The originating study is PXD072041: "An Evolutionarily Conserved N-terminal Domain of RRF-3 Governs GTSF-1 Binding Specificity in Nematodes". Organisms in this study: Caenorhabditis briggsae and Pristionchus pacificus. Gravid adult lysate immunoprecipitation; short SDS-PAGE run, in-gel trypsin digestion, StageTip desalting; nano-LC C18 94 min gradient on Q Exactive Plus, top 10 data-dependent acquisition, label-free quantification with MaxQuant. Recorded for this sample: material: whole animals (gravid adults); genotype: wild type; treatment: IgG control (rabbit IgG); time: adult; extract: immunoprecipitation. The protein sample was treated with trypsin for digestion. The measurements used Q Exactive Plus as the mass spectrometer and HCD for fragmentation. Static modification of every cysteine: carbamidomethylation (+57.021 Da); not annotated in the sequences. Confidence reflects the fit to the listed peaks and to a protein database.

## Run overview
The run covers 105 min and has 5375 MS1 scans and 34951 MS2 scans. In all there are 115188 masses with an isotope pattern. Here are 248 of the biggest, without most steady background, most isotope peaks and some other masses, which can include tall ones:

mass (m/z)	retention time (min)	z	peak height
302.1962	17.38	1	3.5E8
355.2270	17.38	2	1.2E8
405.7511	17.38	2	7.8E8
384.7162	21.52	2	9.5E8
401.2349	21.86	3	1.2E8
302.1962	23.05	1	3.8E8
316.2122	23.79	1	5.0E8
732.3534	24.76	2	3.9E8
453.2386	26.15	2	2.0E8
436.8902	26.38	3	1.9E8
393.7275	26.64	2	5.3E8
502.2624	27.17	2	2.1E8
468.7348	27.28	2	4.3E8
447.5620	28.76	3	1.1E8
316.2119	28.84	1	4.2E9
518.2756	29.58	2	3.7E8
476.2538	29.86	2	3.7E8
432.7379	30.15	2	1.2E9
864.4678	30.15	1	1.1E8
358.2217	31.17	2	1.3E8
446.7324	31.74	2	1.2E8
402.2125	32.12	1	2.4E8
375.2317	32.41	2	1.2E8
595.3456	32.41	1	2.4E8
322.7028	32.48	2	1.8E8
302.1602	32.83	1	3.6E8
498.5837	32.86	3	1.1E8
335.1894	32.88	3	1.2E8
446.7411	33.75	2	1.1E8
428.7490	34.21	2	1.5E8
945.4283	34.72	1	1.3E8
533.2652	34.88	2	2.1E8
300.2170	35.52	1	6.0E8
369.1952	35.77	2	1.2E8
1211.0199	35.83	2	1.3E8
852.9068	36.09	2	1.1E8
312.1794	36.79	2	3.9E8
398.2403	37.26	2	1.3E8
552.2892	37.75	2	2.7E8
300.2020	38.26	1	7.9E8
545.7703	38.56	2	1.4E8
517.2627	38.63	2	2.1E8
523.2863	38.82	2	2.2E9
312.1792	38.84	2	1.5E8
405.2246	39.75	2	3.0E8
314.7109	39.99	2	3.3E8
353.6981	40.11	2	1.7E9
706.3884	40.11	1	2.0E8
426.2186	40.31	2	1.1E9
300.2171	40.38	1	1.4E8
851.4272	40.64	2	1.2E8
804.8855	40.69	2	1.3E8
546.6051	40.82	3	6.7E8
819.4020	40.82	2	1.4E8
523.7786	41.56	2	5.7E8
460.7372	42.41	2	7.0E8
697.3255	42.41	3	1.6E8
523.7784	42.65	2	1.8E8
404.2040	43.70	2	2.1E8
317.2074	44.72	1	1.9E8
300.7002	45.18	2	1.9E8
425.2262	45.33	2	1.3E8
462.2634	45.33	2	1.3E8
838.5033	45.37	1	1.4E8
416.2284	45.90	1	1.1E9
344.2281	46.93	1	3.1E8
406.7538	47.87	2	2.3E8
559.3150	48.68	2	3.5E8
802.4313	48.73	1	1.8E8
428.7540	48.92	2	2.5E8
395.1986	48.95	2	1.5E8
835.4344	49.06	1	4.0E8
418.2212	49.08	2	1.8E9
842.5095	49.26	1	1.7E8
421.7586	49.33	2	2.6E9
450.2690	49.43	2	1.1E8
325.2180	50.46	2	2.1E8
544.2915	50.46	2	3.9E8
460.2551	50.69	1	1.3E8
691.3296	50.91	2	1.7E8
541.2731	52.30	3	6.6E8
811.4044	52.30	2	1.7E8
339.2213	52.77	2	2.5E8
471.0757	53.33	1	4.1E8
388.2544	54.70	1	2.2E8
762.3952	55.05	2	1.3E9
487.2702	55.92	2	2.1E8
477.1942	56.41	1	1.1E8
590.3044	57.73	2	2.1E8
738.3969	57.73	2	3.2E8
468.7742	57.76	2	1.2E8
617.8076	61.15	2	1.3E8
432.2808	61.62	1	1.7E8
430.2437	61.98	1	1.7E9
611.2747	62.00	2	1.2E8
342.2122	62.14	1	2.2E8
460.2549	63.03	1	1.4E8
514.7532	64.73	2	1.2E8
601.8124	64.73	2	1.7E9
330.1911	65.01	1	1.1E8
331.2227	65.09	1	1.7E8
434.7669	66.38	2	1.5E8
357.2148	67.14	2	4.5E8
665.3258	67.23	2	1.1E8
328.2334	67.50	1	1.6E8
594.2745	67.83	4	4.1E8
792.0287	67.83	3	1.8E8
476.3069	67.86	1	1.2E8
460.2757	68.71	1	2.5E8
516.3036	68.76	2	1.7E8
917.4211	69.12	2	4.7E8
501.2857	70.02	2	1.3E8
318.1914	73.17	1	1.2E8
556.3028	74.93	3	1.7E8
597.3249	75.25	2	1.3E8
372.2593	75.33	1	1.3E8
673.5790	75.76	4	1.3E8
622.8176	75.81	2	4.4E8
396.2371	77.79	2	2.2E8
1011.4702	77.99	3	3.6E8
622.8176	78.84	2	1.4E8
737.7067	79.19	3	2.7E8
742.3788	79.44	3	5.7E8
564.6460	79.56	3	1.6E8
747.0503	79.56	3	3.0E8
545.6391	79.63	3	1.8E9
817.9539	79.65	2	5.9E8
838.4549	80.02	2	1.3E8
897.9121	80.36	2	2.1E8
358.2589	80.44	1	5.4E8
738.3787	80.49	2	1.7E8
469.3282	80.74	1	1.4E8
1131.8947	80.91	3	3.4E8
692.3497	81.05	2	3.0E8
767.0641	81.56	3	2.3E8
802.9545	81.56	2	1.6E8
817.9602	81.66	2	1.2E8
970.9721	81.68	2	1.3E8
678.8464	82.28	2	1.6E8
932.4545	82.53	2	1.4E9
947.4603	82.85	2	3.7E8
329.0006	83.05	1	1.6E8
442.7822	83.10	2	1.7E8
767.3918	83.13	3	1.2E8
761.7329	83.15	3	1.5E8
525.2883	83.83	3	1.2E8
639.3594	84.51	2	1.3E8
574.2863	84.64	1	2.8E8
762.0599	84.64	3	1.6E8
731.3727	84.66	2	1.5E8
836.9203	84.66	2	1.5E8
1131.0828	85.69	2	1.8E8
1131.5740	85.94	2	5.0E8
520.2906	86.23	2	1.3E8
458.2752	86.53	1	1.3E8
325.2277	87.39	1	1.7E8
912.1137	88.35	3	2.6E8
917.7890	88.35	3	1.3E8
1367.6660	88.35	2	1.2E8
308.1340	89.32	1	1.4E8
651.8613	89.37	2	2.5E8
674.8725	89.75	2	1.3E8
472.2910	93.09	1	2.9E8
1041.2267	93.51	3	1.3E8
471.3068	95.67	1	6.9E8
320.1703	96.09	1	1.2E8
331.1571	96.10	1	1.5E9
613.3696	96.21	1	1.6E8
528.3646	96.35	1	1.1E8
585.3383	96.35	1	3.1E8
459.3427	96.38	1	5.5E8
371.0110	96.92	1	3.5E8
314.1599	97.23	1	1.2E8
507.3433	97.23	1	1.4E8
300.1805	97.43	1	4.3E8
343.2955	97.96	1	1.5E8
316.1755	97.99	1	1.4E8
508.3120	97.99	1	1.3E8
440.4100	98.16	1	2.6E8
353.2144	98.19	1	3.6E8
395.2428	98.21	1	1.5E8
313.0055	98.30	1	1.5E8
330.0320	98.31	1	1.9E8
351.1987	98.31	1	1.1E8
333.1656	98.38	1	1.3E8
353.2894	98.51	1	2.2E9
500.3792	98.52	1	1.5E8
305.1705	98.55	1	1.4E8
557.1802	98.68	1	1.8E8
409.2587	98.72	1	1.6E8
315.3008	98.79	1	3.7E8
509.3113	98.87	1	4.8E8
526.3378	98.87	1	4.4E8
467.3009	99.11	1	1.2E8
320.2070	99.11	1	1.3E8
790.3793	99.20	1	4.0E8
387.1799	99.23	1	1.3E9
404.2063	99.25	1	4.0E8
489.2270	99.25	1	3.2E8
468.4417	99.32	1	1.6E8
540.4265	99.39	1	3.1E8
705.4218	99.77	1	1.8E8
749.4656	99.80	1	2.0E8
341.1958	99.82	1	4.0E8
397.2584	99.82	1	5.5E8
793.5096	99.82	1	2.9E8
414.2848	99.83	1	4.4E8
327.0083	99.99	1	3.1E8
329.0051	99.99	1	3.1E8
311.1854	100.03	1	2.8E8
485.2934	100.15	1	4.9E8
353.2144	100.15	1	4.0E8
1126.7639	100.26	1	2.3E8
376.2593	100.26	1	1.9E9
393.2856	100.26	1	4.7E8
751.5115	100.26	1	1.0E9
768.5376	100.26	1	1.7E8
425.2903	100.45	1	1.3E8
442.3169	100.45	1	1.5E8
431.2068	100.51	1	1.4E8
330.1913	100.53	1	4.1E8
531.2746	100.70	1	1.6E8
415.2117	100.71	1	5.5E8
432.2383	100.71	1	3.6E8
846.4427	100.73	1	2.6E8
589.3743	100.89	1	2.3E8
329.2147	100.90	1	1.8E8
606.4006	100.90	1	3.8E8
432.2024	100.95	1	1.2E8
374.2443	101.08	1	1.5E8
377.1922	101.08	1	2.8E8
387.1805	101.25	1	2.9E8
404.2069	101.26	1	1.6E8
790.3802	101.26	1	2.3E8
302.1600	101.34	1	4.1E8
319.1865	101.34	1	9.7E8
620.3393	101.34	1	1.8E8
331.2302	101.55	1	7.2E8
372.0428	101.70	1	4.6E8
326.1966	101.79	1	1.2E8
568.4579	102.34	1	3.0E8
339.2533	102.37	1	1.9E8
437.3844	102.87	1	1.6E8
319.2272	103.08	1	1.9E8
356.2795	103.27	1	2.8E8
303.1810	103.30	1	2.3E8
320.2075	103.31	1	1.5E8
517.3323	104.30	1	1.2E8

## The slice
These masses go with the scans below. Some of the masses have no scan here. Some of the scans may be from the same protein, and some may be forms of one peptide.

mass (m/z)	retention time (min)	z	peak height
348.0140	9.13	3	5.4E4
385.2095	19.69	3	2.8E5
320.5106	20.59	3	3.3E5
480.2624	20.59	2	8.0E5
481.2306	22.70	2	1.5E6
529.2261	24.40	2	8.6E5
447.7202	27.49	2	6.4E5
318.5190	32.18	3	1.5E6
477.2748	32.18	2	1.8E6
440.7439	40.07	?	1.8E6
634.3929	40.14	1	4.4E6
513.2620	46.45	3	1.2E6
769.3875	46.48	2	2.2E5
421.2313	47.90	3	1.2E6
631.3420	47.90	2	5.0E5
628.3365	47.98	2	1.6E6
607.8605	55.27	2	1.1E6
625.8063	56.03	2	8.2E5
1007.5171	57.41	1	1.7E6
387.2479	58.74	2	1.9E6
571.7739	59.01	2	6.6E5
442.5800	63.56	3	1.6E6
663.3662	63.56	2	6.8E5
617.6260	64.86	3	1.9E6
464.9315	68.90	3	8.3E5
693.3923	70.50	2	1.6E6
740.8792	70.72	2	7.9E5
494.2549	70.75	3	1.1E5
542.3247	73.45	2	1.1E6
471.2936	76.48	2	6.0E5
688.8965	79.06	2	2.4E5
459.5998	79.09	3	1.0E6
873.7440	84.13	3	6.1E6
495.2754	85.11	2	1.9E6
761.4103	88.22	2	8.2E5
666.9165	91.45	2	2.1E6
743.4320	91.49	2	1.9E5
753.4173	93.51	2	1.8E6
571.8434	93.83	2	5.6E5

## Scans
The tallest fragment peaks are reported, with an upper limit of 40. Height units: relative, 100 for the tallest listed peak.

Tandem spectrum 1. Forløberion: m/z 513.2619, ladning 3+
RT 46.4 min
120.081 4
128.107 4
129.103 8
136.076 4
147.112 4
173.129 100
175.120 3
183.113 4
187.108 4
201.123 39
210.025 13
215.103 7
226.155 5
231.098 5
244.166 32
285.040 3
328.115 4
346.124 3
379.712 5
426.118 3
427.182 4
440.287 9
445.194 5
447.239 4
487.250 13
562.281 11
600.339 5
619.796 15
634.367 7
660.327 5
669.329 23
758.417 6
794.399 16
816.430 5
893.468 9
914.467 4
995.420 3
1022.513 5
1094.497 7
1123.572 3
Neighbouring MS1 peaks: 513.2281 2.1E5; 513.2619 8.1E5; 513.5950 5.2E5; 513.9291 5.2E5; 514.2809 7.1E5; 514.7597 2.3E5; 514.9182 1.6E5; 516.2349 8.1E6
Peptide candidates: {"TVVDTEVCGHPVPK": "near certain"}
Peaks accounted for:
* 129.103 = y1-H2O
* 147.112 = y1
* 173.129 = a2
* 183.113 = b2-H2O
* 187.108 = int(VD-CO)
* 201.123 = b2
* 215.103 = int(VD)
* 226.155 = y2-H2O
* 231.098 = int(TE)
* 244.166 = y2
* 328.115 = int(DTE-H2O)
* 346.124 = int(DTE)
* 440.287 = y4
* 445.194 = int(VDTE)
* 447.239 = y8 2+
* 562.281 = y10 2+
* 619.796 = y11 2+
* 634.367 = y6
* 660.327 = y12-H2O 2+
* 669.329 = y12 2+
* 794.399 = y7
* 893.468 = y8
* 1022.513 = y9

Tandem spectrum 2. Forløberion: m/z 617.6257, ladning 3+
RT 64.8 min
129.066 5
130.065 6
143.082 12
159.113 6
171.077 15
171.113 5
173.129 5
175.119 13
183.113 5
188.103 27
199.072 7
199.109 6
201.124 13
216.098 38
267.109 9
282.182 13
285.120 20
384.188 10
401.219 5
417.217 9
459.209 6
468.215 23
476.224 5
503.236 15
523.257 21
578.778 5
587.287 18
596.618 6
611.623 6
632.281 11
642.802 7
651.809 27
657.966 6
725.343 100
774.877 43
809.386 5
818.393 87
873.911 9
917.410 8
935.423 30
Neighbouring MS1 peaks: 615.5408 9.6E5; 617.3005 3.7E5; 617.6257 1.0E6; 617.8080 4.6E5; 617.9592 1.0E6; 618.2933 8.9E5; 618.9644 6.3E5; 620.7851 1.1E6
Peptide candidates: {"NTSVFEQPDEFRPER": "near certain"}
Peaks accounted for:
* 175.119 = y1
* 188.103 = a2
* 199.072 = b2-NH3
* 216.098 = b2
* 285.120 = b3-H2O
* 384.188 = b4-H2O
* 401.219 = y3
* 417.217 = y6 2+
* 523.257 = y8 2+
* 578.778 = y9-NH3 2+
* 587.287 = y9 2+
* 611.623 = precursor-H2O 3+
* 642.802 = y10-H2O 2+
* 651.809 = y10 2+
* 725.343 = y11 2+
* 774.877 = y12 2+
* 809.386 = y13-H2O 2+
* 818.393 = y13 2+

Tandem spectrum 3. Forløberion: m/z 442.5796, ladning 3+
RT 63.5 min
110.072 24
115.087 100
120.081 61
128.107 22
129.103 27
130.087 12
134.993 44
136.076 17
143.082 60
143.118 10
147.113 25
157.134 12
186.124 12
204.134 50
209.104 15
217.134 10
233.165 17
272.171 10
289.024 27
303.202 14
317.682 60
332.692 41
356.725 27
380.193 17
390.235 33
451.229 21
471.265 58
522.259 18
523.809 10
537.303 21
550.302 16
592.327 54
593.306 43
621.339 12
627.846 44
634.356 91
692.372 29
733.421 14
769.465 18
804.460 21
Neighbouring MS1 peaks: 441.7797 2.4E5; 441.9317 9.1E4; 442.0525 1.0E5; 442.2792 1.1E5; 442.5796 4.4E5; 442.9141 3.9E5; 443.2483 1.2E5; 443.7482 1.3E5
Peptide candidates: {"AALEHAVPFSVGK": "near certain"}
Peaks accounted for:
* 110.072 = imm(H)
* 115.087 = a2
* 120.081 = imm(F)
* 129.103 = y1-H2O
* 130.087 = y1-NH3
* 143.082 = b2
* 147.113 = y1
* 186.124 = y2-H2O
* 204.134 = y2
* 209.104 = int(HA)
* 303.202 = y3
* 317.682 = y6 2+
* 380.193 = int(LEH)
* 390.235 = y4
* 451.229 = int(ALEH)
* 471.265 = y9 2+
* 537.303 = y5
* 592.327 = y11 2+
* 593.306 = b6
* 627.846 = y12 2+
* 634.356 = y6
* 692.372 = b7
* 733.421 = y7
* 804.460 = y8

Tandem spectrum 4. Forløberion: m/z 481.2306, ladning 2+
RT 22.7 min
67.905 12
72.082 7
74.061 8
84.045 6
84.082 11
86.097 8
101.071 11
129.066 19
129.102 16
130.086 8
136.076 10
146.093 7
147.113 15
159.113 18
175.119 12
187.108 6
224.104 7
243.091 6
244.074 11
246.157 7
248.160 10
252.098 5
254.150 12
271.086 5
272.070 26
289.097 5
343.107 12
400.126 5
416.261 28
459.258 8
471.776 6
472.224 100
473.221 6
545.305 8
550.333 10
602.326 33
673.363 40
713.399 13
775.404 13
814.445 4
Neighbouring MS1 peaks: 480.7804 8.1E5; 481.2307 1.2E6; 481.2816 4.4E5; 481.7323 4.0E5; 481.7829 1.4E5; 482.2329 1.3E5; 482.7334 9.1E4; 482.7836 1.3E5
Peptide candidates: {"QCAGEGLAR": "near certain"}
Peaks accounted for:
* 84.045 = imm(E-H2O)
* 86.097 = imm(L/I)
* 101.071 = a1
* 129.066 = int(AG)
* 175.119 = y1
* 246.157 = y2
* 271.086 = b2-H2O
* 272.070 = b2-NH3
* 289.097 = b2
* 343.107 = b3-NH3
* 400.126 = b4-NH3
* 416.261 = y4
* 472.224 = precursor-H2O 2+
* 545.305 = y5
* 602.326 = y6
* 673.363 = y7

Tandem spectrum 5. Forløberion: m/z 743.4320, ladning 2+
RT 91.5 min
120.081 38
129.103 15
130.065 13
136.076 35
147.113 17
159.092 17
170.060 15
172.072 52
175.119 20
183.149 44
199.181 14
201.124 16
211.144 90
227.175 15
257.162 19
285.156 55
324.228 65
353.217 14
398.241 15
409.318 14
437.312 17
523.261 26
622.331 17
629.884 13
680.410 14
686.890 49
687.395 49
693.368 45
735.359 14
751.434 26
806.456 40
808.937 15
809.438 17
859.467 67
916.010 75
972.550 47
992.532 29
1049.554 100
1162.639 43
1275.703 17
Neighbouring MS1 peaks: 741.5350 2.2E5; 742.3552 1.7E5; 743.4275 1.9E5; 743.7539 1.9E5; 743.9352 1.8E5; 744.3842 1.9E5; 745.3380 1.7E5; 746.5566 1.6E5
Peptide candidates: {"IPLIGWIAVGQYR": "near certain"}
Peaks accounted for:
* 136.076 = imm(Y)
* 159.092 = imm(W)
* 175.119 = y1
* 183.149 = a2
* 199.181 = int(LI-CO)
* 211.144 = b2
* 227.175 = int(LI)
* 285.156 = int(VGQ)
* 324.228 = b3
* 409.318 = a4
* 437.312 = b4
* 523.261 = y4
* 622.331 = y5
* 680.410 = b6
* 686.890 = y12 2+
* 687.395 = y12 2+ isotope
* 693.368 = y6
* 806.456 = y7
* 992.532 = y8
* 1049.554 = y9
* 1162.639 = y10

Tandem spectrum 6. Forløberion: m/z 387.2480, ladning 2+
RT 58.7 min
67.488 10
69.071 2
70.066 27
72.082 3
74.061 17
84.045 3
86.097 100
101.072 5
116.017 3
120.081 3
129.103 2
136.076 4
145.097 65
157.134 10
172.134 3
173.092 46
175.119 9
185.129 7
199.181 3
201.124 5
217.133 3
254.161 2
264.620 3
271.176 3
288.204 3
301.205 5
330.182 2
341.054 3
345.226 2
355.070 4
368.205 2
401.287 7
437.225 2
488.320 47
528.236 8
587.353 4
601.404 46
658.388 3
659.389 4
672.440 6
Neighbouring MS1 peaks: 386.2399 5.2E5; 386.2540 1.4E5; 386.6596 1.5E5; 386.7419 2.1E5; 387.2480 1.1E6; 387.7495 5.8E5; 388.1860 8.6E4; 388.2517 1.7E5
Peptide candidates: {"TAISILR": "likely", "TALSILR": "long shot"}
Leucine and isoleucine cannot be told apart here.
Fragments explained for the first candidate:
* 74.061 = a1
* 86.097 = imm(L/I)
* 145.097 = a2
* 157.134 = int(AI-CO)
* 173.092 = b2
* 175.119 = y1
* 185.129 = int(AI)
* 201.124 = int(IS)
* 271.176 = y2-NH3
* 288.204 = y2
* 301.205 = y5 2+
* 401.287 = y3
* 488.320 = y4
* 601.404 = y5
* 672.440 = y6

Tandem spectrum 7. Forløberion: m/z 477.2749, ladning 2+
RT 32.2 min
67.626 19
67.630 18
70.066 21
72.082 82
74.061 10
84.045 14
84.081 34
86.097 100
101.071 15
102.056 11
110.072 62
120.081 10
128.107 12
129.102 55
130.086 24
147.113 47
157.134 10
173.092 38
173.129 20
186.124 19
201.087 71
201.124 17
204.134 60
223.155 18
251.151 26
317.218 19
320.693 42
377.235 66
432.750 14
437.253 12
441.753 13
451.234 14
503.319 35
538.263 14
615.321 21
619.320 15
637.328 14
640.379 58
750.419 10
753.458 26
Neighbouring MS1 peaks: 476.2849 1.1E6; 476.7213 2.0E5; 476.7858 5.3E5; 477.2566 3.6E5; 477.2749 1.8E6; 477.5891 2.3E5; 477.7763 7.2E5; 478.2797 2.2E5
Peptide candidates: {"AEIHSVIGK": "near certain"}
Peaks accounted for:
* 72.082 = imm(V)
* 84.045 = imm(E-H2O)
* 84.081 = imm(K-NH3)
* 86.097 = imm(L/I)
* 102.056 = imm(E)
* 110.072 = imm(H)
* 129.102 = y1-H2O
* 130.086 = y1-NH3
* 147.113 = y1
* 173.092 = a2
* 186.124 = y2-H2O
* 201.087 = b2
* 204.134 = y2
* 223.155 = int(IH-CO)
* 251.151 = int(IH)
* 317.218 = y3
* 320.693 = y6 2+
* 377.235 = y7 2+
* 432.750 = y8-H2O 2+
* 437.253 = int(IHSV)
* 441.753 = y8 2+
* 451.234 = b4
* 503.319 = y5
* 538.263 = b5
* 619.320 = b6-H2O
* 637.328 = b6
* 640.379 = y6
* 750.419 = b7
* 753.458 = y7

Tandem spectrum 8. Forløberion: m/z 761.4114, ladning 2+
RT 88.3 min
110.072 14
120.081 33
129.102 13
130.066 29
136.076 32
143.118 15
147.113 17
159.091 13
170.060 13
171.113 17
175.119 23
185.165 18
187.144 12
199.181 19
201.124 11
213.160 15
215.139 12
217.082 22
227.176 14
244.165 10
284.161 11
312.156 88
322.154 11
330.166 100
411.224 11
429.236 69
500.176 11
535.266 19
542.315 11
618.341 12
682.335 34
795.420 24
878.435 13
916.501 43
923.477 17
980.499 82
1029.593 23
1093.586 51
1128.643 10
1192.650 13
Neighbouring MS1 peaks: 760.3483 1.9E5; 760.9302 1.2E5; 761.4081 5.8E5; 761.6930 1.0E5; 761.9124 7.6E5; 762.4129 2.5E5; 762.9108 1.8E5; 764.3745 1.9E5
Peptide candidates: {"DTIVLGQIFNVM[Oxidation]R": "near certain"}
Peaks accounted for:
* 120.081 = imm(F)
* 143.118 = int(LG-CO)
* 171.113 = int(LG)
* 175.119 = y1
* 185.165 = int(IV-CO)
* 187.144 = int(TI-CO)
* 213.160 = int(IV)
* 215.139 = int(TI)
* 217.082 = b2
* 312.156 = b3-H2O
* 322.154 = y2
* 330.166 = b3
* 411.224 = b4-H2O
* 429.236 = b4
* 535.266 = y4
* 542.315 = b5
* 682.335 = y5
* 795.420 = y6
* 916.501 = y8-CH4SO
* 923.477 = y7
* 980.499 = y8
* 1093.586 = y9
* 1192.650 = y10

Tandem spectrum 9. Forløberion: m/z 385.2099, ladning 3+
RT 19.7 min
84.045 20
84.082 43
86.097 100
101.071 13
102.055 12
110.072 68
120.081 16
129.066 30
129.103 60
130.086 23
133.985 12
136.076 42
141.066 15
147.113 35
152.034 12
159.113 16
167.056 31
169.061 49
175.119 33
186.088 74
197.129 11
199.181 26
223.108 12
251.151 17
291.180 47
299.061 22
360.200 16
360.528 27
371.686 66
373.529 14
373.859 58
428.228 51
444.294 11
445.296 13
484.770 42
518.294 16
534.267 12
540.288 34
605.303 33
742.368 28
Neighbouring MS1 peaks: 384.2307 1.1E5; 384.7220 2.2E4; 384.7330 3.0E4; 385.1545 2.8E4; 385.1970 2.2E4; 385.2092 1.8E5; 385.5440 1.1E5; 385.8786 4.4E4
Peptide candidates: {"GQIIHAHSYK": "near certain"}
Peaks accounted for:
* 84.045 = imm(Q-NH3)
* 84.082 = imm(K-NH3)
* 86.097 = imm(L/I)
* 101.071 = imm(Q)
* 110.072 = imm(H)
* 129.103 = y1-H2O
* 130.086 = y1-NH3
* 136.076 = imm(Y)
* 147.113 = y1
* 169.061 = b2-NH3
* 186.088 = b2
* 251.151 = int(IH)
* 371.686 = y6 2+
* 428.228 = y7 2+
* 484.770 = y8 2+
* 534.267 = y4
* 540.288 = y9-NH3 2+
* 605.303 = y5
* 742.368 = y6

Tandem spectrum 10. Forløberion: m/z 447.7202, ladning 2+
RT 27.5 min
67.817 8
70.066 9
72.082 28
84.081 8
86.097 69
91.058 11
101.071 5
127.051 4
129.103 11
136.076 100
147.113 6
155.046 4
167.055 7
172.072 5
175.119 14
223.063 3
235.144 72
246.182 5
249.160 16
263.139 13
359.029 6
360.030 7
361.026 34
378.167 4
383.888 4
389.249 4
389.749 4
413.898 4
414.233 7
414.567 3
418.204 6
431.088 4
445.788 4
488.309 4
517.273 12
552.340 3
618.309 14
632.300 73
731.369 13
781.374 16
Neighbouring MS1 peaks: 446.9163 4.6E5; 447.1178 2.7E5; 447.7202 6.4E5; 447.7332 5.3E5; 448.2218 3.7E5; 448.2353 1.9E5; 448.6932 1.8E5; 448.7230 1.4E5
Peptide candidates: {"YVDVQDR": "near certain"}
Peaks accounted for:
* 72.082 = imm(V)
* 101.071 = imm(Q)
* 136.076 = imm(Y)
* 175.119 = y1
* 235.144 = a2
* 263.139 = b2
* 378.167 = b3
* 418.204 = y3
* 517.273 = y4
* 632.300 = y5
* 731.369 = y6

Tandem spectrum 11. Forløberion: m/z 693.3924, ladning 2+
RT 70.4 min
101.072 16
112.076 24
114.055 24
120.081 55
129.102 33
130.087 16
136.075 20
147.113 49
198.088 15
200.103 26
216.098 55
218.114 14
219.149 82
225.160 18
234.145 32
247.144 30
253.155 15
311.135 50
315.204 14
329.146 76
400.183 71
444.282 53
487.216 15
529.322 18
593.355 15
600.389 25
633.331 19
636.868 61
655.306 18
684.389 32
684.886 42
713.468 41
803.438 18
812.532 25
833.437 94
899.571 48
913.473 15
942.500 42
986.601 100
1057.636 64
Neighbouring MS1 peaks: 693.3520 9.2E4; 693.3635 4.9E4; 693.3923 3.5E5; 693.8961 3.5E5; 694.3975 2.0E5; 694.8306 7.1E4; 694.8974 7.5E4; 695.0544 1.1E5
Peptide candidates: {"[Acetyl]-ASQASSVLRPLSK": "near certain"}
Peaks accounted for:
* 101.072 = imm(Q)
* 114.055 = b1
* 129.102 = y1-H2O
* 130.087 = y1-NH3
* 147.113 = y1
* 198.088 = int(SQ-H2O)
* 200.103 = int(QA)
* 216.098 = int(SQ)
* 234.145 = y2
* 311.135 = b3-H2O
* 329.146 = b3
* 400.183 = b4
* 444.282 = y4
* 487.216 = b5
* 529.322 = y10 2+
* 593.355 = y11 2+
* 600.389 = y5
* 636.868 = y12 2+
* 655.306 = b7-H2O
* 684.389 = precursor-H2O 2+
* 684.886 = precursor-NH3 2+
* 713.468 = y6
* 812.532 = y7
* 899.571 = y8
* 942.500 = b9
* 986.601 = y9
* 1057.636 = y10

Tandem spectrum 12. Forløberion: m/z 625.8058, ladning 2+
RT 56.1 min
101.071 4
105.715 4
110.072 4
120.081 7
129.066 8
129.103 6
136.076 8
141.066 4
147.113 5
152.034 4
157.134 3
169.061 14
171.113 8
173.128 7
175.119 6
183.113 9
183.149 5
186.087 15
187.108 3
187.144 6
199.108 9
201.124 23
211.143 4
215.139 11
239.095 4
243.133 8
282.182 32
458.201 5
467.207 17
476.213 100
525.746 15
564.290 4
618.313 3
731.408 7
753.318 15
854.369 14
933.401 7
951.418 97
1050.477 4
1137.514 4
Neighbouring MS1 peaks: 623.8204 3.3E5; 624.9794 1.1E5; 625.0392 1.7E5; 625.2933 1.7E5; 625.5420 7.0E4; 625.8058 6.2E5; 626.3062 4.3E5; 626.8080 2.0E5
Peptide candidates: unknown

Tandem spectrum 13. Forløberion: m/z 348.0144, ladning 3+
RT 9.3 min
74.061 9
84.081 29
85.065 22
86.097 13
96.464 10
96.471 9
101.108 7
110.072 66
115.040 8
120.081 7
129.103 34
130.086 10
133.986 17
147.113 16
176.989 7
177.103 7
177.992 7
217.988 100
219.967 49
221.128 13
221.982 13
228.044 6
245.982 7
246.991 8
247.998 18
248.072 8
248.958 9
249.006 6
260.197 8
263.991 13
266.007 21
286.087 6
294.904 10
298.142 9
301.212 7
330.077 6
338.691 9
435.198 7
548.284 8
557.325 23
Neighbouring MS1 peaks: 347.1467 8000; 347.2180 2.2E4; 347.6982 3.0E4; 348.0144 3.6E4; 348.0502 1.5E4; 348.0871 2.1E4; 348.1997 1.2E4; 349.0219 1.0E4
Peptide candidates: unidentified

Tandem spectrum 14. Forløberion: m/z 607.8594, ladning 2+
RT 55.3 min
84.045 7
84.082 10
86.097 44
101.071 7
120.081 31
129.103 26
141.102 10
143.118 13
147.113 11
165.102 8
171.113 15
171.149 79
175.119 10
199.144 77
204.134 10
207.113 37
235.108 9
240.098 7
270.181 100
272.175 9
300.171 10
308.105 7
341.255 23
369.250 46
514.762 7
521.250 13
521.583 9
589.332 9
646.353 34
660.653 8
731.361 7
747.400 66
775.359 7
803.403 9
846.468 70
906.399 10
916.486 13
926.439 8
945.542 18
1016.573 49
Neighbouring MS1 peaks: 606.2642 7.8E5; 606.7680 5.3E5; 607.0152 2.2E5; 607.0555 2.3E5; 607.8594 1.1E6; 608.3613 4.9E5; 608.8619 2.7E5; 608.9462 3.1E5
Peptide candidates: {"VVAVVTGGASGLGK": "near certain"}
Peaks accounted for:
* 84.082 = imm(K-NH3)
* 86.097 = imm(L/I)
* 129.103 = y1-H2O
* 143.118 = int(VA-CO)
* 147.113 = y1
* 171.113 = int(VA)
* 171.149 = a2
* 199.144 = b2
* 204.134 = y2
* 270.181 = b3
* 341.255 = a4
* 369.250 = b4
* 589.332 = y7
* 646.353 = y8
* 747.400 = y9
* 846.468 = y10
* 945.542 = y11
* 1016.573 = y12

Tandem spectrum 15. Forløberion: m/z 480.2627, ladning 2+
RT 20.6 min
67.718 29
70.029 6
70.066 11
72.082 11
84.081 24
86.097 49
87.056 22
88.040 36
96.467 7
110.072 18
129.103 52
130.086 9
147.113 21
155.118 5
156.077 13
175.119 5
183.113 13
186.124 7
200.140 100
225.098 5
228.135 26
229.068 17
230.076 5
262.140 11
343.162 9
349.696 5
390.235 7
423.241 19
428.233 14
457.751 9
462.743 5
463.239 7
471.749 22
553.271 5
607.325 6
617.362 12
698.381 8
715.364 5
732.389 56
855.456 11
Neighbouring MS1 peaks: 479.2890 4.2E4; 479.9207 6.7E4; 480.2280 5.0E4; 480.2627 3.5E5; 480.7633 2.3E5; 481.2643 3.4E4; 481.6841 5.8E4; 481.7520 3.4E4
Peptide candidates: {"NLDNIKDK": "near certain"}
Peaks accounted for:
* 84.081 = imm(K-NH3)
* 86.097 = imm(L/I)
* 87.056 = a1
* 88.040 = imm(D)
* 129.103 = y1-H2O
* 130.086 = y1-NH3
* 147.113 = y1
* 200.140 = a2
* 228.135 = b2
* 230.076 = int(DN)
* 262.140 = y2
* 343.162 = b3
* 349.696 = b6 2+
* 390.235 = y3
* 423.241 = y7 2+
* 471.749 = precursor-NH3 2+
* 617.362 = y5
* 698.381 = b6
* 715.364 = y6-NH3
* 732.389 = y6

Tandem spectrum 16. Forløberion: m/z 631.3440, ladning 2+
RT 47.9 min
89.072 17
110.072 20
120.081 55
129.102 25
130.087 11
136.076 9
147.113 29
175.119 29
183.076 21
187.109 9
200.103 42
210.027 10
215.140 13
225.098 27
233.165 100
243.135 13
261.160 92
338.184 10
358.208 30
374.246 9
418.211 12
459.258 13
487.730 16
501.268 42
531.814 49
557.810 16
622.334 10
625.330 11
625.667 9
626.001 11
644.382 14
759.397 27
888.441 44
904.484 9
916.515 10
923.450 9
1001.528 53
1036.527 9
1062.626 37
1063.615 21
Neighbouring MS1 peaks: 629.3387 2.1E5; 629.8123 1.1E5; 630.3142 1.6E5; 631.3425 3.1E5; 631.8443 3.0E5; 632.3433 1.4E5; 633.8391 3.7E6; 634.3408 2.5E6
Peptide candidates: {"FLLEDGKTPNK": "near certain"}
Peaks accounted for:
* 120.081 = imm(F)
* 129.102 = y1-H2O
* 130.087 = y1-NH3
* 147.113 = y1
* 215.140 = int(LE-CO)
* 233.165 = a2
* 243.135 = int(LE)
* 261.160 = b2
* 358.208 = y3
* 374.246 = b3
* 459.258 = y4
* 501.268 = b9 2+
* 557.810 = y10 2+
* 622.334 = precursor-H2O 2+
* 644.382 = y6
* 759.397 = y7
* 888.441 = y8
* 904.484 = b8
* 1001.528 = b9

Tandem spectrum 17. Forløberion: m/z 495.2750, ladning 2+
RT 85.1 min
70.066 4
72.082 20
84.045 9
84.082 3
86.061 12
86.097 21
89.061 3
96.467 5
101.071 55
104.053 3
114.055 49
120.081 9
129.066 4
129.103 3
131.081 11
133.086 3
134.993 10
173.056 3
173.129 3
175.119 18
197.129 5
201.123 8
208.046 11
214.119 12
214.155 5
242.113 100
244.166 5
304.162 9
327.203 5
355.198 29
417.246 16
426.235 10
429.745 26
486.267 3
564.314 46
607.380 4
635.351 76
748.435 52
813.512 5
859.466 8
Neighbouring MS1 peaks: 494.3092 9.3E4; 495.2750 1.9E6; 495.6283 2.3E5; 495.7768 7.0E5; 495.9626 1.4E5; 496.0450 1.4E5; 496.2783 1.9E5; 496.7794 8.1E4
Peptide candidates: no peptide assigned

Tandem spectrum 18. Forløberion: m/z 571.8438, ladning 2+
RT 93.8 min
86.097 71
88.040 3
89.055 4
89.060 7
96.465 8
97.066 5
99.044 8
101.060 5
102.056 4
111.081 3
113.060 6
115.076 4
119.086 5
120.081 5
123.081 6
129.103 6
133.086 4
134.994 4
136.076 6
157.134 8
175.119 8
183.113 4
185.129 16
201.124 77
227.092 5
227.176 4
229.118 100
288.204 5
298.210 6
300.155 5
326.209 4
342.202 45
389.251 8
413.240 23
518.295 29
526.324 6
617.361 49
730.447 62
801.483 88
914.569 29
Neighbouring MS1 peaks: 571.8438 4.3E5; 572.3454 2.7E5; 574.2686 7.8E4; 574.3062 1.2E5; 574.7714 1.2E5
Peptide candidates: {"DLLALVETIR": "near certain"}
Peaks accounted for:
* 86.097 = imm(L/I)
* 88.040 = a1
* 102.056 = imm(E)
* 157.134 = int(LA-CO)
* 175.119 = y1
* 185.129 = int(LA)
* 201.124 = a2
* 227.176 = int(LL)
* 229.118 = b2
* 288.204 = y2
* 342.202 = b3
* 389.251 = y3
* 413.240 = b4
* 518.295 = y4
* 526.324 = b5
* 617.361 = y5
* 730.447 = y6
* 801.483 = y7
* 914.569 = y8

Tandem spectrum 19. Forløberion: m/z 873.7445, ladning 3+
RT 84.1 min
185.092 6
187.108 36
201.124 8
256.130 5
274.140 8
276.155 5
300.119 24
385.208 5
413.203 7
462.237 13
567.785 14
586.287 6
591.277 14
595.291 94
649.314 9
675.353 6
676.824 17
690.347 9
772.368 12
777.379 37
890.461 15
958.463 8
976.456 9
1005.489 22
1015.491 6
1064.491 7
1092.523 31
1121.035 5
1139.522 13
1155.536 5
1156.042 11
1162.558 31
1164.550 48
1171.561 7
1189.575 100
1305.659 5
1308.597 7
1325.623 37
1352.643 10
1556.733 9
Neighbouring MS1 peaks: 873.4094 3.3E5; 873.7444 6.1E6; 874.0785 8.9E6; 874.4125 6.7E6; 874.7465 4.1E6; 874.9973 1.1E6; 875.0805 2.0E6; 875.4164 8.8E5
Peptide candidates: no reliable match

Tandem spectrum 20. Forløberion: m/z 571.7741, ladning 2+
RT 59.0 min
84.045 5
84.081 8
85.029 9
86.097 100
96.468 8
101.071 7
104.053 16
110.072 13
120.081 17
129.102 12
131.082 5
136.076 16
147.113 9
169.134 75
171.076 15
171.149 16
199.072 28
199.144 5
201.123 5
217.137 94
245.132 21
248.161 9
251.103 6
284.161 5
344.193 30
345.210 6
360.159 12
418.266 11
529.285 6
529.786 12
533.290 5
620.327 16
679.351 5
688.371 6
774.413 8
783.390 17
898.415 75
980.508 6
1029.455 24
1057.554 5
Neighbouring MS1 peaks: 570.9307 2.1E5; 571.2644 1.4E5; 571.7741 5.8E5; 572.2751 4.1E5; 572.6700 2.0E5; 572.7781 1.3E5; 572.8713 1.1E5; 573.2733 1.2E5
Peptide candidates: {"LMDYSDGLTK": "near certain"}
Peaks accounted for:
* 84.081 = imm(K-NH3)
* 86.097 = imm(L/I)
* 104.053 = imm(M)
* 129.102 = y1-H2O
* 136.076 = imm(Y)
* 147.113 = y1
* 217.137 = a2
* 245.132 = b2
* 248.161 = y2
* 251.103 = int(YS)
* 360.159 = b3
* 418.266 = y4
* 533.290 = y5
* 620.327 = y6
* 783.390 = y7
* 898.415 = y8
* 1029.455 = y9

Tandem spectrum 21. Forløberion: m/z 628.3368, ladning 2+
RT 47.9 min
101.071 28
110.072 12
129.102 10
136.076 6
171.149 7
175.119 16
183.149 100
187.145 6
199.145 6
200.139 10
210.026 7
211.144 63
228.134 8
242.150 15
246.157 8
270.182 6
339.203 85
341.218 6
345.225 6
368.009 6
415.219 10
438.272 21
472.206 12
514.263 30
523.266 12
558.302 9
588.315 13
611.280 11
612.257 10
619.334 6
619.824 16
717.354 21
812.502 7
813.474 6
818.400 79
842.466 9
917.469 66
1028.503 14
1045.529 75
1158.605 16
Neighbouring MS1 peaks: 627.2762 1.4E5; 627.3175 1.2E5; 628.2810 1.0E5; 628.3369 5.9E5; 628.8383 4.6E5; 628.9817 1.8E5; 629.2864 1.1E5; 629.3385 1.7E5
Peptide candidates: no peptide assigned

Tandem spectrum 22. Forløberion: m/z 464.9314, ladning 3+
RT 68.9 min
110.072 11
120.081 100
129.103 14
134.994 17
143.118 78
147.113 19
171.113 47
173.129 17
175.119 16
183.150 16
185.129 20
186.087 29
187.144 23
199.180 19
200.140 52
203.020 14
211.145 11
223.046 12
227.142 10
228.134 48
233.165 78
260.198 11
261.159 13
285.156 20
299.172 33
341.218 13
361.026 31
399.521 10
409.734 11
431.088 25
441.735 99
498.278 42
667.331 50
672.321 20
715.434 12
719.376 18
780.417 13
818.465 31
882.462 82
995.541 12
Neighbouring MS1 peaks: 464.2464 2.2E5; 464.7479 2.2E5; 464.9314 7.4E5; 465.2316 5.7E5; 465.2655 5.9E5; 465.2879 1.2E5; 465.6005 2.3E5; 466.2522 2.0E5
Peptide candidates: {"VANILPLNVM[Oxidation]HR": "near certain"}
Peaks accounted for:
* 110.072 = imm(H)
* 143.118 = a2
* 171.113 = b2
* 175.119 = y1
* 285.156 = b3
* 299.172 = int(ANI)
* 341.218 = int(NIL)
* 409.734 = y7-CH4SO 2+
* 441.735 = y7 2+
* 498.278 = y8 2+
* 672.321 = y5
* 818.465 = y7-CH4SO
* 882.462 = y7
* 995.541 = y8

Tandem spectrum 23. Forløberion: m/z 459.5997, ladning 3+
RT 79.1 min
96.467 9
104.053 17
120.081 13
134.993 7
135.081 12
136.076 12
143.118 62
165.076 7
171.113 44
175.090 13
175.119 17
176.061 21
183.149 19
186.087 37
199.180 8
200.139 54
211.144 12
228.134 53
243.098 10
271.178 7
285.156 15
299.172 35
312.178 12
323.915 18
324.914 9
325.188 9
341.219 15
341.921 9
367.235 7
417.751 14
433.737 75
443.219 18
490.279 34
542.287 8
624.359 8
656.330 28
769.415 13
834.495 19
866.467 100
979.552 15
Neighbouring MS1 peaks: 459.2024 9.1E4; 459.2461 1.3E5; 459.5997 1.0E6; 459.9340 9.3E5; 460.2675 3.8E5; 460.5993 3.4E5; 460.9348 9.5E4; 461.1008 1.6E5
Compared with scan 22, the neutral mass is about 16.00 Da lighter. Recurring here: that scan's b2, b3 and y1. Shifted by that mass, divided by the ion's charge: that scan's y5 to 656.330, y7 to 866.467, y7 2+ to 433.737, y8 to 979.552, y8 2+ to 490.279.
Peptide candidates: {"VANILPLNVMHR": "near certain"}
Peaks accounted for:
* 104.053 = imm(M)
* 143.118 = a2
* 171.113 = b2
* 175.119 = y1
* 183.149 = int(LP-CO)
* 186.087 = int(AN)
* 200.139 = int(NI-CO)
* 211.144 = int(LP)
* 228.134 = int(NI)
* 285.156 = b3
* 299.172 = int(ANI)
* 312.178 = y2
* 325.188 = int(PLN)
* 341.219 = int(NIL)
* 433.737 = y7 2+
* 443.219 = y3
* 490.279 = y8 2+
* 542.287 = y4
* 656.330 = y5
* 769.415 = y6
* 866.467 = y7
* 979.552 = y8

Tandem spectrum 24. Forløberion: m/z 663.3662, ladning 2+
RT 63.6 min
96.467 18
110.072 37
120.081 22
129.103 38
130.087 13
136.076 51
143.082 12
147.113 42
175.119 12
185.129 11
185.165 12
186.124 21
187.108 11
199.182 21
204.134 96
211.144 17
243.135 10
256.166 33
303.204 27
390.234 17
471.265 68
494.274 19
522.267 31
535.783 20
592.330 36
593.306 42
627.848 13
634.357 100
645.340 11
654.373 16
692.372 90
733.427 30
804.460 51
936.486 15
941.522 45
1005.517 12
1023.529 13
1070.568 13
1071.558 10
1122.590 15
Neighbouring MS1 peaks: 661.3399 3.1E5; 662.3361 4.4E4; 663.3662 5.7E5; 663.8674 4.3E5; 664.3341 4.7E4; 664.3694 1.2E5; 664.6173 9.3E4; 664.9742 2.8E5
The same neutral mass as scan 3, in a different charge state and at about the same time. Recurring here: scan 3's y3, y4, y6, y7, y8, y9 2+, y11 2+ and y12 2+.
Peptide candidates: {"AALEHAVPFSVGK": "near certain"}
Peaks accounted for:
* 110.072 = imm(H)
* 120.081 = imm(F)
* 129.103 = y1-H2O
* 130.087 = y1-NH3
* 143.082 = b2
* 147.113 = y1
* 185.129 = int(AL)
* 186.124 = y2-H2O
* 187.108 = y2-NH3
* 204.134 = y2
* 243.135 = int(LE)
* 256.166 = b3
* 303.204 = y3
* 390.234 = y4
* 471.265 = y9 2+
* 494.274 = a5
* 522.267 = b5
* 535.783 = y10 2+
* 592.330 = y11 2+
* 593.306 = b6
* 627.848 = y12 2+
* 634.357 = y6
* 692.372 = b7
* 733.427 = y7
* 804.460 = y8
* 936.486 = b9
* 941.522 = y9
* 1005.517 = b10-H2O
* 1023.529 = b10
* 1070.568 = y10
* 1122.590 = b11

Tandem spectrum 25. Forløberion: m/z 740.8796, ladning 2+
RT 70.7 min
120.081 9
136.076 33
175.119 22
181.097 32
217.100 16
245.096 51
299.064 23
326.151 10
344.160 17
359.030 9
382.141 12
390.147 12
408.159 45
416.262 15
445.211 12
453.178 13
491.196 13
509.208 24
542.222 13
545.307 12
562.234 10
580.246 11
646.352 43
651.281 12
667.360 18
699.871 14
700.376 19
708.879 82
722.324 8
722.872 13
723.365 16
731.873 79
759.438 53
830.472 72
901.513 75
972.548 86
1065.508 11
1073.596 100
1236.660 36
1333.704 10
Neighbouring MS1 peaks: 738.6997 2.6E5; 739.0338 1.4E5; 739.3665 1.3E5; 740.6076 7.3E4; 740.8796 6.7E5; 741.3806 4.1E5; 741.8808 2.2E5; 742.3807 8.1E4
Peptide candidates: {"M[Oxidation]PYTAAALTEIQR": "near certain"}
Peaks accounted for:
* 136.076 = imm(Y)
* 175.119 = y1
* 181.097 = b2-CH4SO
* 217.100 = a2
* 245.096 = b2
* 344.160 = b3-CH4SO
* 390.147 = b3-H2O
* 408.159 = b3
* 416.262 = y3
* 445.211 = b4-CH4SO
* 491.196 = b4-H2O
* 509.208 = b4
* 545.307 = y4
* 562.234 = b5-H2O
* 580.246 = b5
* 646.352 = y5
* 651.281 = b6
* 667.360 = y12 2+
* 708.879 = precursor-CH4SO 2+
* 722.324 = b7
* 731.873 = precursor-H2O 2+
* 759.438 = y6
* 830.472 = y7
* 901.513 = y8
* 972.548 = y9
* 1073.596 = y10
* 1236.660 = y11
* 1333.704 = y12

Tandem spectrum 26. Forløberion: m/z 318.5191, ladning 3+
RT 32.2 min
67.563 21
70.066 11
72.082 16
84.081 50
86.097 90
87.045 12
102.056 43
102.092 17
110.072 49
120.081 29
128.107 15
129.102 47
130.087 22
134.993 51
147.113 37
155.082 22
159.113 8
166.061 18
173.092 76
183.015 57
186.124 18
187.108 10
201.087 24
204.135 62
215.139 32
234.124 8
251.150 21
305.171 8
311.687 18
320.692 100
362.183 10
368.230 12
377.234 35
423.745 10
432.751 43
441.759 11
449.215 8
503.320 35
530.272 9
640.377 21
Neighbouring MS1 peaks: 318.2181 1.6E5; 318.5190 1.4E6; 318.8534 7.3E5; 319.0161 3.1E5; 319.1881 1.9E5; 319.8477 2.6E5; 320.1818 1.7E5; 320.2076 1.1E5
Same neutral mass as scan 7, at another charge and at about the same time. Shared peaks include that scan's b2, y1, y2, y5, y6, y6 2+, y7 2+ and y8 2+.
Peptide candidates: {"AEIHSVIGK": "near certain"}
Peaks accounted for:
* 72.082 = imm(V)
* 84.081 = imm(K-NH3)
* 86.097 = imm(L/I)
* 102.056 = imm(E)
* 110.072 = imm(H)
* 129.102 = y1-H2O
* 130.087 = y1-NH3
* 147.113 = y1
* 159.113 = y3 2+
* 173.092 = a2
* 186.124 = y2-H2O
* 187.108 = y2-NH3
* 201.087 = b2
* 204.135 = y2
* 251.150 = int(IH)
* 311.687 = y6-H2O 2+
* 320.692 = y6 2+
* 368.230 = y7-H2O 2+
* 377.234 = y7 2+
* 432.751 = y8-H2O 2+
* 441.759 = y8 2+
* 503.320 = y5
* 640.377 = y6

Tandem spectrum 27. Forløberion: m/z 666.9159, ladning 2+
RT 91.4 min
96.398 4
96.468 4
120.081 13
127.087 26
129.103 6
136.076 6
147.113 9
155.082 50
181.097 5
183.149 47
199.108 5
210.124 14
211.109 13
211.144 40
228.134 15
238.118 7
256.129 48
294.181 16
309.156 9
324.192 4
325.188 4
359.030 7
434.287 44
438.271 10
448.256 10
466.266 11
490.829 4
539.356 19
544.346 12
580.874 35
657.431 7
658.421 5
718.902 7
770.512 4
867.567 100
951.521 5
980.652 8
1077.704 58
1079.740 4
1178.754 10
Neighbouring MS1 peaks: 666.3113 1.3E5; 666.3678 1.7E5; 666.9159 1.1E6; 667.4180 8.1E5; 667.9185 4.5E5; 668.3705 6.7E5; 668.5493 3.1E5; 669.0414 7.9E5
Peptide candidates: {"GPTPLPLIGNLLK": "near certain"}
Peaks accounted for:
* 127.087 = a2
* 129.103 = y1-H2O
* 147.113 = y1
* 155.082 = b2
* 181.097 = int(PT-H2O)
* 183.149 = int(PL-CO)
* 199.108 = int(PT)
* 211.144 = int(PL)
* 228.134 = a3
* 238.118 = b3-H2O
* 256.129 = b3
* 434.287 = y8 2+
* 438.271 = a5
* 448.256 = b5-H2O
* 466.266 = b5
* 490.829 = y9 2+
* 539.356 = y10 2+
* 544.346 = y5
* 580.874 = y11-H2O 2+
* 657.431 = y6
* 770.512 = y7
* 867.567 = y8
* 980.652 = y9
* 1077.704 = y10
* 1178.754 = y11

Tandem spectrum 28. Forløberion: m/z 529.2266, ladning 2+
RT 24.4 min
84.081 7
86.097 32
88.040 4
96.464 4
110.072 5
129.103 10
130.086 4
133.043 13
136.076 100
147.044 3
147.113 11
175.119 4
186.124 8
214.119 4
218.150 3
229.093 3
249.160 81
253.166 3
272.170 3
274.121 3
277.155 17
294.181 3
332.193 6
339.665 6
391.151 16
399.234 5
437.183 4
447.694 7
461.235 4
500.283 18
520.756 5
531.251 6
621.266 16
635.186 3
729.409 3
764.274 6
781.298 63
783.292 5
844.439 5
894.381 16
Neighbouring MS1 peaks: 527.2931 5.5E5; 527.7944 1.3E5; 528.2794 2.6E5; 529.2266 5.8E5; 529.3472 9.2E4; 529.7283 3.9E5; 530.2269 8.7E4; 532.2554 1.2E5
Peptide candidates: {"YLCCENAK": "near certain"}
Peaks accounted for:
* 84.081 = imm(K-NH3)
* 86.097 = imm(L/I)
* 129.103 = y1-H2O
* 130.086 = y1-NH3
* 133.043 = imm(C(cam))
* 136.076 = imm(Y)
* 147.113 = y1
* 218.150 = y2
* 249.160 = a2
* 274.121 = int(LC)
* 277.155 = b2
* 332.193 = y3
* 391.151 = y6 2+
* 437.183 = b3
* 447.694 = y7 2+
* 461.235 = y4
* 621.266 = y5
* 764.274 = y6-NH3
* 781.298 = y6
* 894.381 = y7

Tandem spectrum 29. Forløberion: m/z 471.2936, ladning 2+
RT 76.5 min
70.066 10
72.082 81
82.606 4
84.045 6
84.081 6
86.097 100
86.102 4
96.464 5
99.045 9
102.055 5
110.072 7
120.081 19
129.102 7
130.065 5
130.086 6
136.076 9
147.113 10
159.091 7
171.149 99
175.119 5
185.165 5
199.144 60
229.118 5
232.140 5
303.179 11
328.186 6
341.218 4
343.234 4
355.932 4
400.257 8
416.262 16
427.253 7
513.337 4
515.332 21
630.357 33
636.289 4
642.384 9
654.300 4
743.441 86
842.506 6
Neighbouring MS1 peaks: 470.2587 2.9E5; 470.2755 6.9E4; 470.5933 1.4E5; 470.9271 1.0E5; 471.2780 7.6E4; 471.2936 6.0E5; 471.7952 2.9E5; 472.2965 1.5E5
Peptide candidates: {"VVLDVLAGR": "near certain"}
Peaks accounted for:
* 72.082 = imm(V)
* 86.097 = imm(L/I)
* 171.149 = a2
* 175.119 = y1
* 199.144 = b2
* 229.118 = int(LD)
* 232.140 = y2
* 303.179 = y3
* 328.186 = int(VLD)
* 341.218 = int(VLAG)
* 416.262 = y4
* 427.253 = b4
* 515.332 = y5
* 630.357 = y6
* 743.441 = y7
* 842.506 = y8

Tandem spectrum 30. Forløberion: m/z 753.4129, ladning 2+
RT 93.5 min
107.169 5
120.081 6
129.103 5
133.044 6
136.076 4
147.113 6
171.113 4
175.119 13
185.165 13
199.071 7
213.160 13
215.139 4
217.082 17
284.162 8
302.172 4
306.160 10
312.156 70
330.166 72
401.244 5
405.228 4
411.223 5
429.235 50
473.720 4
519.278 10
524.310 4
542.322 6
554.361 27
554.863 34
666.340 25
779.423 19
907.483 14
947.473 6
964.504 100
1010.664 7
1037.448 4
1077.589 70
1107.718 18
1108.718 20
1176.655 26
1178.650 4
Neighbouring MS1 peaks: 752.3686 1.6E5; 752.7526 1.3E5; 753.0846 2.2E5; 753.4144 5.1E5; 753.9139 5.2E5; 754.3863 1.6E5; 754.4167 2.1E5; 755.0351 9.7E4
Compared with scan 8, this peptide measures about 16.00 Da lighter. The peaks in common include that scan's b2, b3, b4, b5 and y1. Moved by the same mass: scan 8's y2 to 306.160, y5 to 666.340, y6 to 779.423, y7 to 907.483, y8 to 964.504.
Peptide candidates: {"DTIVLGQIFNVMR": "near certain"}
Peaks accounted for:
* 120.081 = imm(F)
* 171.113 = int(LG)
* 175.119 = y1
* 185.165 = int(IV-CO)
* 199.071 = b2-H2O
* 213.160 = int(IV)
* 215.139 = int(TI)
* 217.082 = b2
* 302.172 = a3
* 306.160 = y2
* 312.156 = b3-H2O
* 330.166 = b3
* 405.228 = y3
* 411.223 = b4-H2O
* 429.235 = b4
* 524.310 = b5-H2O
* 542.322 = b5
* 666.340 = y5
* 779.423 = y6
* 907.483 = y7
* 947.473 = y8-NH3
* 964.504 = y8
* 1077.589 = y9
* 1176.655 = y10

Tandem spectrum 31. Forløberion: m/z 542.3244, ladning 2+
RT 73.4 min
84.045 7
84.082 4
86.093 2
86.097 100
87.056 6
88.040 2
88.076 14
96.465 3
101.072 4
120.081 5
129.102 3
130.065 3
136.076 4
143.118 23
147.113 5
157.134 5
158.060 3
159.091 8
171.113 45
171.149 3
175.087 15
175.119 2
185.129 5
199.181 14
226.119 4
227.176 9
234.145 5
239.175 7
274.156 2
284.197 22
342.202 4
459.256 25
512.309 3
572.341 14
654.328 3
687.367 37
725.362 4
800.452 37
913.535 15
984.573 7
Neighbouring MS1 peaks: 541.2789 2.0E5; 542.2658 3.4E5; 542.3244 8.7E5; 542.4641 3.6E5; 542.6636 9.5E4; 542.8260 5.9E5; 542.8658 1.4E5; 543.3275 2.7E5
Peptide candidates: {"VAILDLPQSK": "near certain"}
Peaks accounted for:
* 84.045 = imm(Q-NH3)
* 84.082 = imm(K-NH3)
* 86.097 = imm(L/I)
* 88.040 = imm(D)
* 101.072 = imm(Q)
* 129.102 = y1-H2O
* 143.118 = a2
* 147.113 = y1
* 157.134 = int(AI-CO)
* 171.113 = b2
* 185.129 = int(AI)
* 199.181 = int(IL-CO)
* 226.119 = int(PQ)
* 227.176 = int(IL)
* 234.145 = y2
* 284.197 = b3
* 342.202 = int(ILD)
* 459.256 = y4
* 512.309 = b5
* 572.341 = y5
* 687.367 = y6
* 800.452 = y7
* 913.535 = y8
* 984.573 = y9

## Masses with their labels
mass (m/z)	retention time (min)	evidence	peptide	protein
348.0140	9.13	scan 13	unknown	-
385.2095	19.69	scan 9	GQIIHAHSYK	Flavin-containing monooxygenase (A0A2A6C2N7)
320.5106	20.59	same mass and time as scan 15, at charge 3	NLDNIKDK	Cytochrome P450 (A0A2A6CPK6)
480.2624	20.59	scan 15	NLDNIKDK	Cytochrome P450 (A0A2A6CPK6)
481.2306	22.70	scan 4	QCAGEGLAR	Cytochrome P450 (A0A2A6CPK6)
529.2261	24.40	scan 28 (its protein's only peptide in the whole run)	YLCCENAK	G protein-coupled receptor (A0A2A6CK99) (rests on one peptide)
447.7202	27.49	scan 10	YVDVQDR	Cytochrome P450 (A0A2A6CPK6)
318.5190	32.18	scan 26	AEIHSVIGK	Cytochrome P450 (A0A2A6CPK6)
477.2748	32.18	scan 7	AEIHSVIGK	Cytochrome P450 (A0A2A6CPK6)
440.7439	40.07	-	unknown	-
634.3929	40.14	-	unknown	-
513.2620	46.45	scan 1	TVVDTEVCGHPVPK	Cytochrome P450 (A0A2A6CPK6)
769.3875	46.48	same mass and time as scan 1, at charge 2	TVVDTEVCGHPVPK	Cytochrome P450 (A0A2A6CPK6)
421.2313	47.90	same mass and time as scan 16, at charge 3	FLLEDGKTPNK	Cytochrome P450 (A0A2A6CPK6)
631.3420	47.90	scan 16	FLLEDGKTPNK	Cytochrome P450 (A0A2A6CPK6)
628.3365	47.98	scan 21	unknown	-
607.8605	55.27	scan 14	VVAVVTGGASGLGK	3-hydroxyacyl-CoA dehydrogenase type-2 (A0A2A6CC73)
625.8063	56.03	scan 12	unknown	-
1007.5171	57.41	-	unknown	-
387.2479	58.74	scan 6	TAISILR (I or L uncertain)	Cytochrome P450 (A0A2A6CPK6)
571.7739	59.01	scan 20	LMDYSDGLTK	Cytochrome P450 (A0A2A6CPK6)
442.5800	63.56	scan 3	AALEHAVPFSVGK	Cytochrome P450 (A0A2A6CPK6)
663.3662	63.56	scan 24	AALEHAVPFSVGK	Cytochrome P450 (A0A2A6CPK6)
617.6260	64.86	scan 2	NTSVFEQPDEFRPER	Cytochrome P450 (A0A2A6CPK6)
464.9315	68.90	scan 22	VANILPLNVM[Oxidation]HR	Cytochrome P450 (A0A2A6CPK6)
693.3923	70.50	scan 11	[Acetyl]-ASQASSVLRPLSK	3-hydroxyacyl-CoA dehydrogenase type-2 (A0A2A6CC73)
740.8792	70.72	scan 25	M[Oxidation]PYTAAALTEIQR	Cytochrome P450 (A0A2A6CPK6)
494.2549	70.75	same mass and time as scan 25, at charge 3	M[Oxidation]PYTAAALTEIQR	Cytochrome P450 (A0A2A6CPK6)
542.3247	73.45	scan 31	VAILDLPQSK	3-hydroxyacyl-CoA dehydrogenase type-2 (A0A2A6CC73)
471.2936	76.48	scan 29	VVLDVLAGR	Flavin-containing monooxygenase (A0A2A6C2N7)
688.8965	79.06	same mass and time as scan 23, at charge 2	VANILPLNVMHR	Cytochrome P450 (A0A2A6CPK6)
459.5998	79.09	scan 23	VANILPLNVMHR	Cytochrome P450 (A0A2A6CPK6)
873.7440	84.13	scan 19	unknown	-
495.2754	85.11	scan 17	unknown	-
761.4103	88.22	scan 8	DTIVLGQIFNVM[Oxidation]R	Cytochrome P450 (A0A2A6CPK6)
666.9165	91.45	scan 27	GPTPLPLIGNLLK	Cytochrome P450 (A0A2A6CPK6)
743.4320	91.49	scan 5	IPLIGWIAVGQYR	Cytochrome P450 (A0A2A6CPK6)
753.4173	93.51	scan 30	DTIVLGQIFNVMR	Cytochrome P450 (A0A2A6CPK6)
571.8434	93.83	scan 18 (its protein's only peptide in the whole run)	DLLALVETIR	Uncharacterized protein (A0A2A6CD63) (rests on one peptide)

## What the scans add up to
- Scans 1, 2, 3, 4, 5, 6, 7, 8, 10, 15, 16, 20, 22, 23, 24, 25, 26, 27 and 30: 15 peptides of Cytochrome P450 (WBGene00091776, A0A2A6CPK6, Pristionchus pacificus). These scans cover residues 149-161, 244-250, 273-280, 314-323, 346-358, 438-444, 447-455, 467-557 and 559-567 of its 945 residues.
- Scans 9 and 29: 2 peptides of Flavin-containing monooxygenase (WBGene00095444, A0A2A6C2N7, Pristionchus pacificus). These scans cover residues 174-183 and 395-403 of its 1584 residues.
- Scans 11, 14 and 31: 3 peptides of 3-hydroxyacyl-CoA dehydrogenase type-2 (WBGene00110000, A0A2A6CC73, Pristionchus pacificus). These scans cover residues 2-28 and 41-50 of its 265 residues.